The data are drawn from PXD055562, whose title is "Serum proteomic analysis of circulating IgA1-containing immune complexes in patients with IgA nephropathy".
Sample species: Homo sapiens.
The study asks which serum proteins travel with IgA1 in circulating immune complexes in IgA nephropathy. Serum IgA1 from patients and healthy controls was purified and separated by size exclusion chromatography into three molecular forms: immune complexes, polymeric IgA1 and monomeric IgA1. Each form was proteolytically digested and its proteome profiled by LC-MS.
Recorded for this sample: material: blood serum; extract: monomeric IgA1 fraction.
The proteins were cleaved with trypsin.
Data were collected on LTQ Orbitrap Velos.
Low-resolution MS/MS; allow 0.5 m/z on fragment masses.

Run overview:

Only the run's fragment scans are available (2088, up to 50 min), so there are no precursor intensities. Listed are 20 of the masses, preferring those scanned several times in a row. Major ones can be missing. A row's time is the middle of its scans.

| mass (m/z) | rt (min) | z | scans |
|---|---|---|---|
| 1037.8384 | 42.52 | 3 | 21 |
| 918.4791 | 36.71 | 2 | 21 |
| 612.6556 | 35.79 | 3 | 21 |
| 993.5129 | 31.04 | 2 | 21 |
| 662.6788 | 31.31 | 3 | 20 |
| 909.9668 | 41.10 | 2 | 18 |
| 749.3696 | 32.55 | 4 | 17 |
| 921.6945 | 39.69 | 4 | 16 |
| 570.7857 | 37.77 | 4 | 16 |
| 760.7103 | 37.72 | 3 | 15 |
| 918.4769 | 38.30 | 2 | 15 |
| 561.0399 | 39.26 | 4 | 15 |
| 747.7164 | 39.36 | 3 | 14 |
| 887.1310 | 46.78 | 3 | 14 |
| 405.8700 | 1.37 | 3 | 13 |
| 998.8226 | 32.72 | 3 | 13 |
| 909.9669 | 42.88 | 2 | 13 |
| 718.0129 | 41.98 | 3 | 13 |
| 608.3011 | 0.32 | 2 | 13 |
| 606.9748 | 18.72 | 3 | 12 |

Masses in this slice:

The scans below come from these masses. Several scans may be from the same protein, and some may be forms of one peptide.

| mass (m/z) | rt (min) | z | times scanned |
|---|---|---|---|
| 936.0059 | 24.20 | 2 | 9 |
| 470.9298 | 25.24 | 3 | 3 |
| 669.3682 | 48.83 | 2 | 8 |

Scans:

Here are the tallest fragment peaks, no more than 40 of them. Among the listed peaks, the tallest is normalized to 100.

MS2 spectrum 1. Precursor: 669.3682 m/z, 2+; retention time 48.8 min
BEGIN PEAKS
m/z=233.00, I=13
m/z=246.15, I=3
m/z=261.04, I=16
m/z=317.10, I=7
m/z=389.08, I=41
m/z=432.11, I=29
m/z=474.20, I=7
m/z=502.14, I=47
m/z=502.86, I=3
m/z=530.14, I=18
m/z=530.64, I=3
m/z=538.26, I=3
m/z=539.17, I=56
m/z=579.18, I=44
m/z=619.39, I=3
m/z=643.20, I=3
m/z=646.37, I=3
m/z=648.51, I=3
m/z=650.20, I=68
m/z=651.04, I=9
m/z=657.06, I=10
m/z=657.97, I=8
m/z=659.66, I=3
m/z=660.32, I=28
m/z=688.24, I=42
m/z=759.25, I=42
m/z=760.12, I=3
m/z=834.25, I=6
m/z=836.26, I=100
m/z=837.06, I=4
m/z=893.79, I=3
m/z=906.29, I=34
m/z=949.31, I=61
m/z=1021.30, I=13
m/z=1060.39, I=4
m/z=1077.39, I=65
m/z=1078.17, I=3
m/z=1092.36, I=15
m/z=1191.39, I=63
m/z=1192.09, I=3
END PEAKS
Peptide call: FIQLWAFDAVK - near certain, 99%
Assigned peaks: 836.26 = y7; 650.20 = y6; 1077.39 = y9; 1191.39 = b10; 949.31 = y8; 539.17 = y9 2+; 502.14 = b4; 579.18 = y5; 688.24 = b5; 759.25 = b6; 389.08 = b3; 906.29 = b7; 432.11 = y4; 660.32 = prec-H2O 2+; 530.14 = y9-H2O 2+; 261.04 = b2; 1092.36 = b9; 233.00 = a2; 1021.30 = b8; 651.04 = y6 M+1; 474.20 = a4; 317.10 = y3; 1060.39 = y9-NH3; 246.15 = y2; 760.12 = b6 M+1

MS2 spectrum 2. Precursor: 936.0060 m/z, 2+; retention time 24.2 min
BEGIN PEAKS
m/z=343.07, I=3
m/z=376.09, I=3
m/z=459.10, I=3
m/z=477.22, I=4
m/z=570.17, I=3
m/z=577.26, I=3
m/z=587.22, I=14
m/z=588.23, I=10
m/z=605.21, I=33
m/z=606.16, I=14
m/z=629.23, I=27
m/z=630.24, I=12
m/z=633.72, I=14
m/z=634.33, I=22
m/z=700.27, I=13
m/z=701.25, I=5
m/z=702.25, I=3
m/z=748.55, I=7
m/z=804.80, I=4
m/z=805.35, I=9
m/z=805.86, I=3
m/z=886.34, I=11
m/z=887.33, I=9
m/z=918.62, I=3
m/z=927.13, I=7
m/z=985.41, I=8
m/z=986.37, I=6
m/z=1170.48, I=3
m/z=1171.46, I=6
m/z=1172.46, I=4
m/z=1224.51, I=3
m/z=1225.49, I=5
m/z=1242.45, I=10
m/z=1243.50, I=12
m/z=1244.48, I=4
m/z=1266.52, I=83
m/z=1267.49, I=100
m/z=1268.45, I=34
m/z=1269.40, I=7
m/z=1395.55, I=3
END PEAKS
Peptide call: no confident match

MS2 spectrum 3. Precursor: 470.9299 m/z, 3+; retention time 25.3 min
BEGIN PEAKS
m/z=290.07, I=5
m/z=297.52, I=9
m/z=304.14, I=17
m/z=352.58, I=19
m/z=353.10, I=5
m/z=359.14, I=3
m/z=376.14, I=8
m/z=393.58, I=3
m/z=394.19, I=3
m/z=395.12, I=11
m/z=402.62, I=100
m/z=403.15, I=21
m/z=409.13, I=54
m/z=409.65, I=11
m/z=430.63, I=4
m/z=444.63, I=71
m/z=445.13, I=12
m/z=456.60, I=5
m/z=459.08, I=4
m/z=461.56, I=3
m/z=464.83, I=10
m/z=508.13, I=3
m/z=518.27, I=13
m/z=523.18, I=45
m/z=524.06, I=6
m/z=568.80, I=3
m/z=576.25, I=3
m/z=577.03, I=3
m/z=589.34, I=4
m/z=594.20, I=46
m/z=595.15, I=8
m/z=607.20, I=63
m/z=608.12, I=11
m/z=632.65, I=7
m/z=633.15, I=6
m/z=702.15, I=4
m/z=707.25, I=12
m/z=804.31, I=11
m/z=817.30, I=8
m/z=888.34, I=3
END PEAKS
Peptide call: LPGPSRVPAAGSSSK - very likely, 90%
Assigned peaks: 607.20 = y7; 403.15 = b8 2+; 352.58 = y8 2+; 304.14 = y7 2+; 707.25 = b7; 804.31 = b8; 632.65 = b14 2+; 589.34 = b13 2+

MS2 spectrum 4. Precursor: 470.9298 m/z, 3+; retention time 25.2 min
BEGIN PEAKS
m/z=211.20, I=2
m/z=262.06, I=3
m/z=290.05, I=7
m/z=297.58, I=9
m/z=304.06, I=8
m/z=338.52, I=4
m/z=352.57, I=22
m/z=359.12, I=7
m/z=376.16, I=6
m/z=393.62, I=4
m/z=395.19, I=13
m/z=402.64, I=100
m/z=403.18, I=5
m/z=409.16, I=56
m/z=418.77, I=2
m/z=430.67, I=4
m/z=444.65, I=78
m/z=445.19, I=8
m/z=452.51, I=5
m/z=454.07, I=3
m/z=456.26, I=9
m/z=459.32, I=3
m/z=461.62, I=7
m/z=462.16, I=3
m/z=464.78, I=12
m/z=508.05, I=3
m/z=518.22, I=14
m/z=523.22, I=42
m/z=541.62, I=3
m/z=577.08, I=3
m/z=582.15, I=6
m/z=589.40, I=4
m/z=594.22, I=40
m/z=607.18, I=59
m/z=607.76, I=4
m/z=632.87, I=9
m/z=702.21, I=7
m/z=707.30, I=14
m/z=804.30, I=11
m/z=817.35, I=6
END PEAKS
Same precursor as scan 3 and at about the same time. The peaks in common include scan 3's b7, b8, b14 2+, y7 and y8 2+.
Peptide call: LPGPSRVPAAGSSSK - very likely, 95%
Assigned peaks: 402.64 = b8 2+ or y9 2+; 607.18 = y7; 352.57 = y8 2+; 707.30 = b7; 518.22 = y6-H2O; 804.30 = b8; 632.87 = b14 2+; 211.20 = b2

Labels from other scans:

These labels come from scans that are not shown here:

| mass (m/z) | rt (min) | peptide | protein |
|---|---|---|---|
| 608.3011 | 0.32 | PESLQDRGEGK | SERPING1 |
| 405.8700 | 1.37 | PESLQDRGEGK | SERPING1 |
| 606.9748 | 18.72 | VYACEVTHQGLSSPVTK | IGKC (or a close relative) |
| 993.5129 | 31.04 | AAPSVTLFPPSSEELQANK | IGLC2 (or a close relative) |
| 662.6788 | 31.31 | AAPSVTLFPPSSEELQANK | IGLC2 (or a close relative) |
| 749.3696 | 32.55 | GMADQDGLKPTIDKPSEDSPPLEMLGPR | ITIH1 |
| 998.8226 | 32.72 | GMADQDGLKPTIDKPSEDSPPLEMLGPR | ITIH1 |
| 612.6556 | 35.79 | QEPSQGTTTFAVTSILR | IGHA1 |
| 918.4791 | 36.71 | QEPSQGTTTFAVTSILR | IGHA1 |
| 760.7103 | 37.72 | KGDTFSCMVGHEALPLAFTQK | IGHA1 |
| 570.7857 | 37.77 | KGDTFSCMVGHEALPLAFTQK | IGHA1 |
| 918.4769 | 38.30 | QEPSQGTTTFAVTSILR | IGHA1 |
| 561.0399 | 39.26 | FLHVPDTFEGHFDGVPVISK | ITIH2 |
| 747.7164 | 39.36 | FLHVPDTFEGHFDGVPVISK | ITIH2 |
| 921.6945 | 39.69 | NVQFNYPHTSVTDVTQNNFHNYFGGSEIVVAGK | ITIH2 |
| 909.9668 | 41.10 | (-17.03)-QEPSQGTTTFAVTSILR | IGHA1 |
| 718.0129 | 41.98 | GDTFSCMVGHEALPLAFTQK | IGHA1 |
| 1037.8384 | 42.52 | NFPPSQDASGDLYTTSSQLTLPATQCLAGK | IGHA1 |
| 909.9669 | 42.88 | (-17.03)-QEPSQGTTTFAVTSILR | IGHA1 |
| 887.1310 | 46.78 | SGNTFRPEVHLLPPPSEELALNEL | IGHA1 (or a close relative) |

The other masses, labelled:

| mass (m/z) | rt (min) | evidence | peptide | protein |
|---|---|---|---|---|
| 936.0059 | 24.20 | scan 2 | not assigned | - |
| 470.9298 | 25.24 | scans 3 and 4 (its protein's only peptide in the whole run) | LPGPSRVPAAGSSSK | NAV3 (rests on one peptide) |
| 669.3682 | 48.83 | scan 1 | FIQLWAFDAVK | AMBP |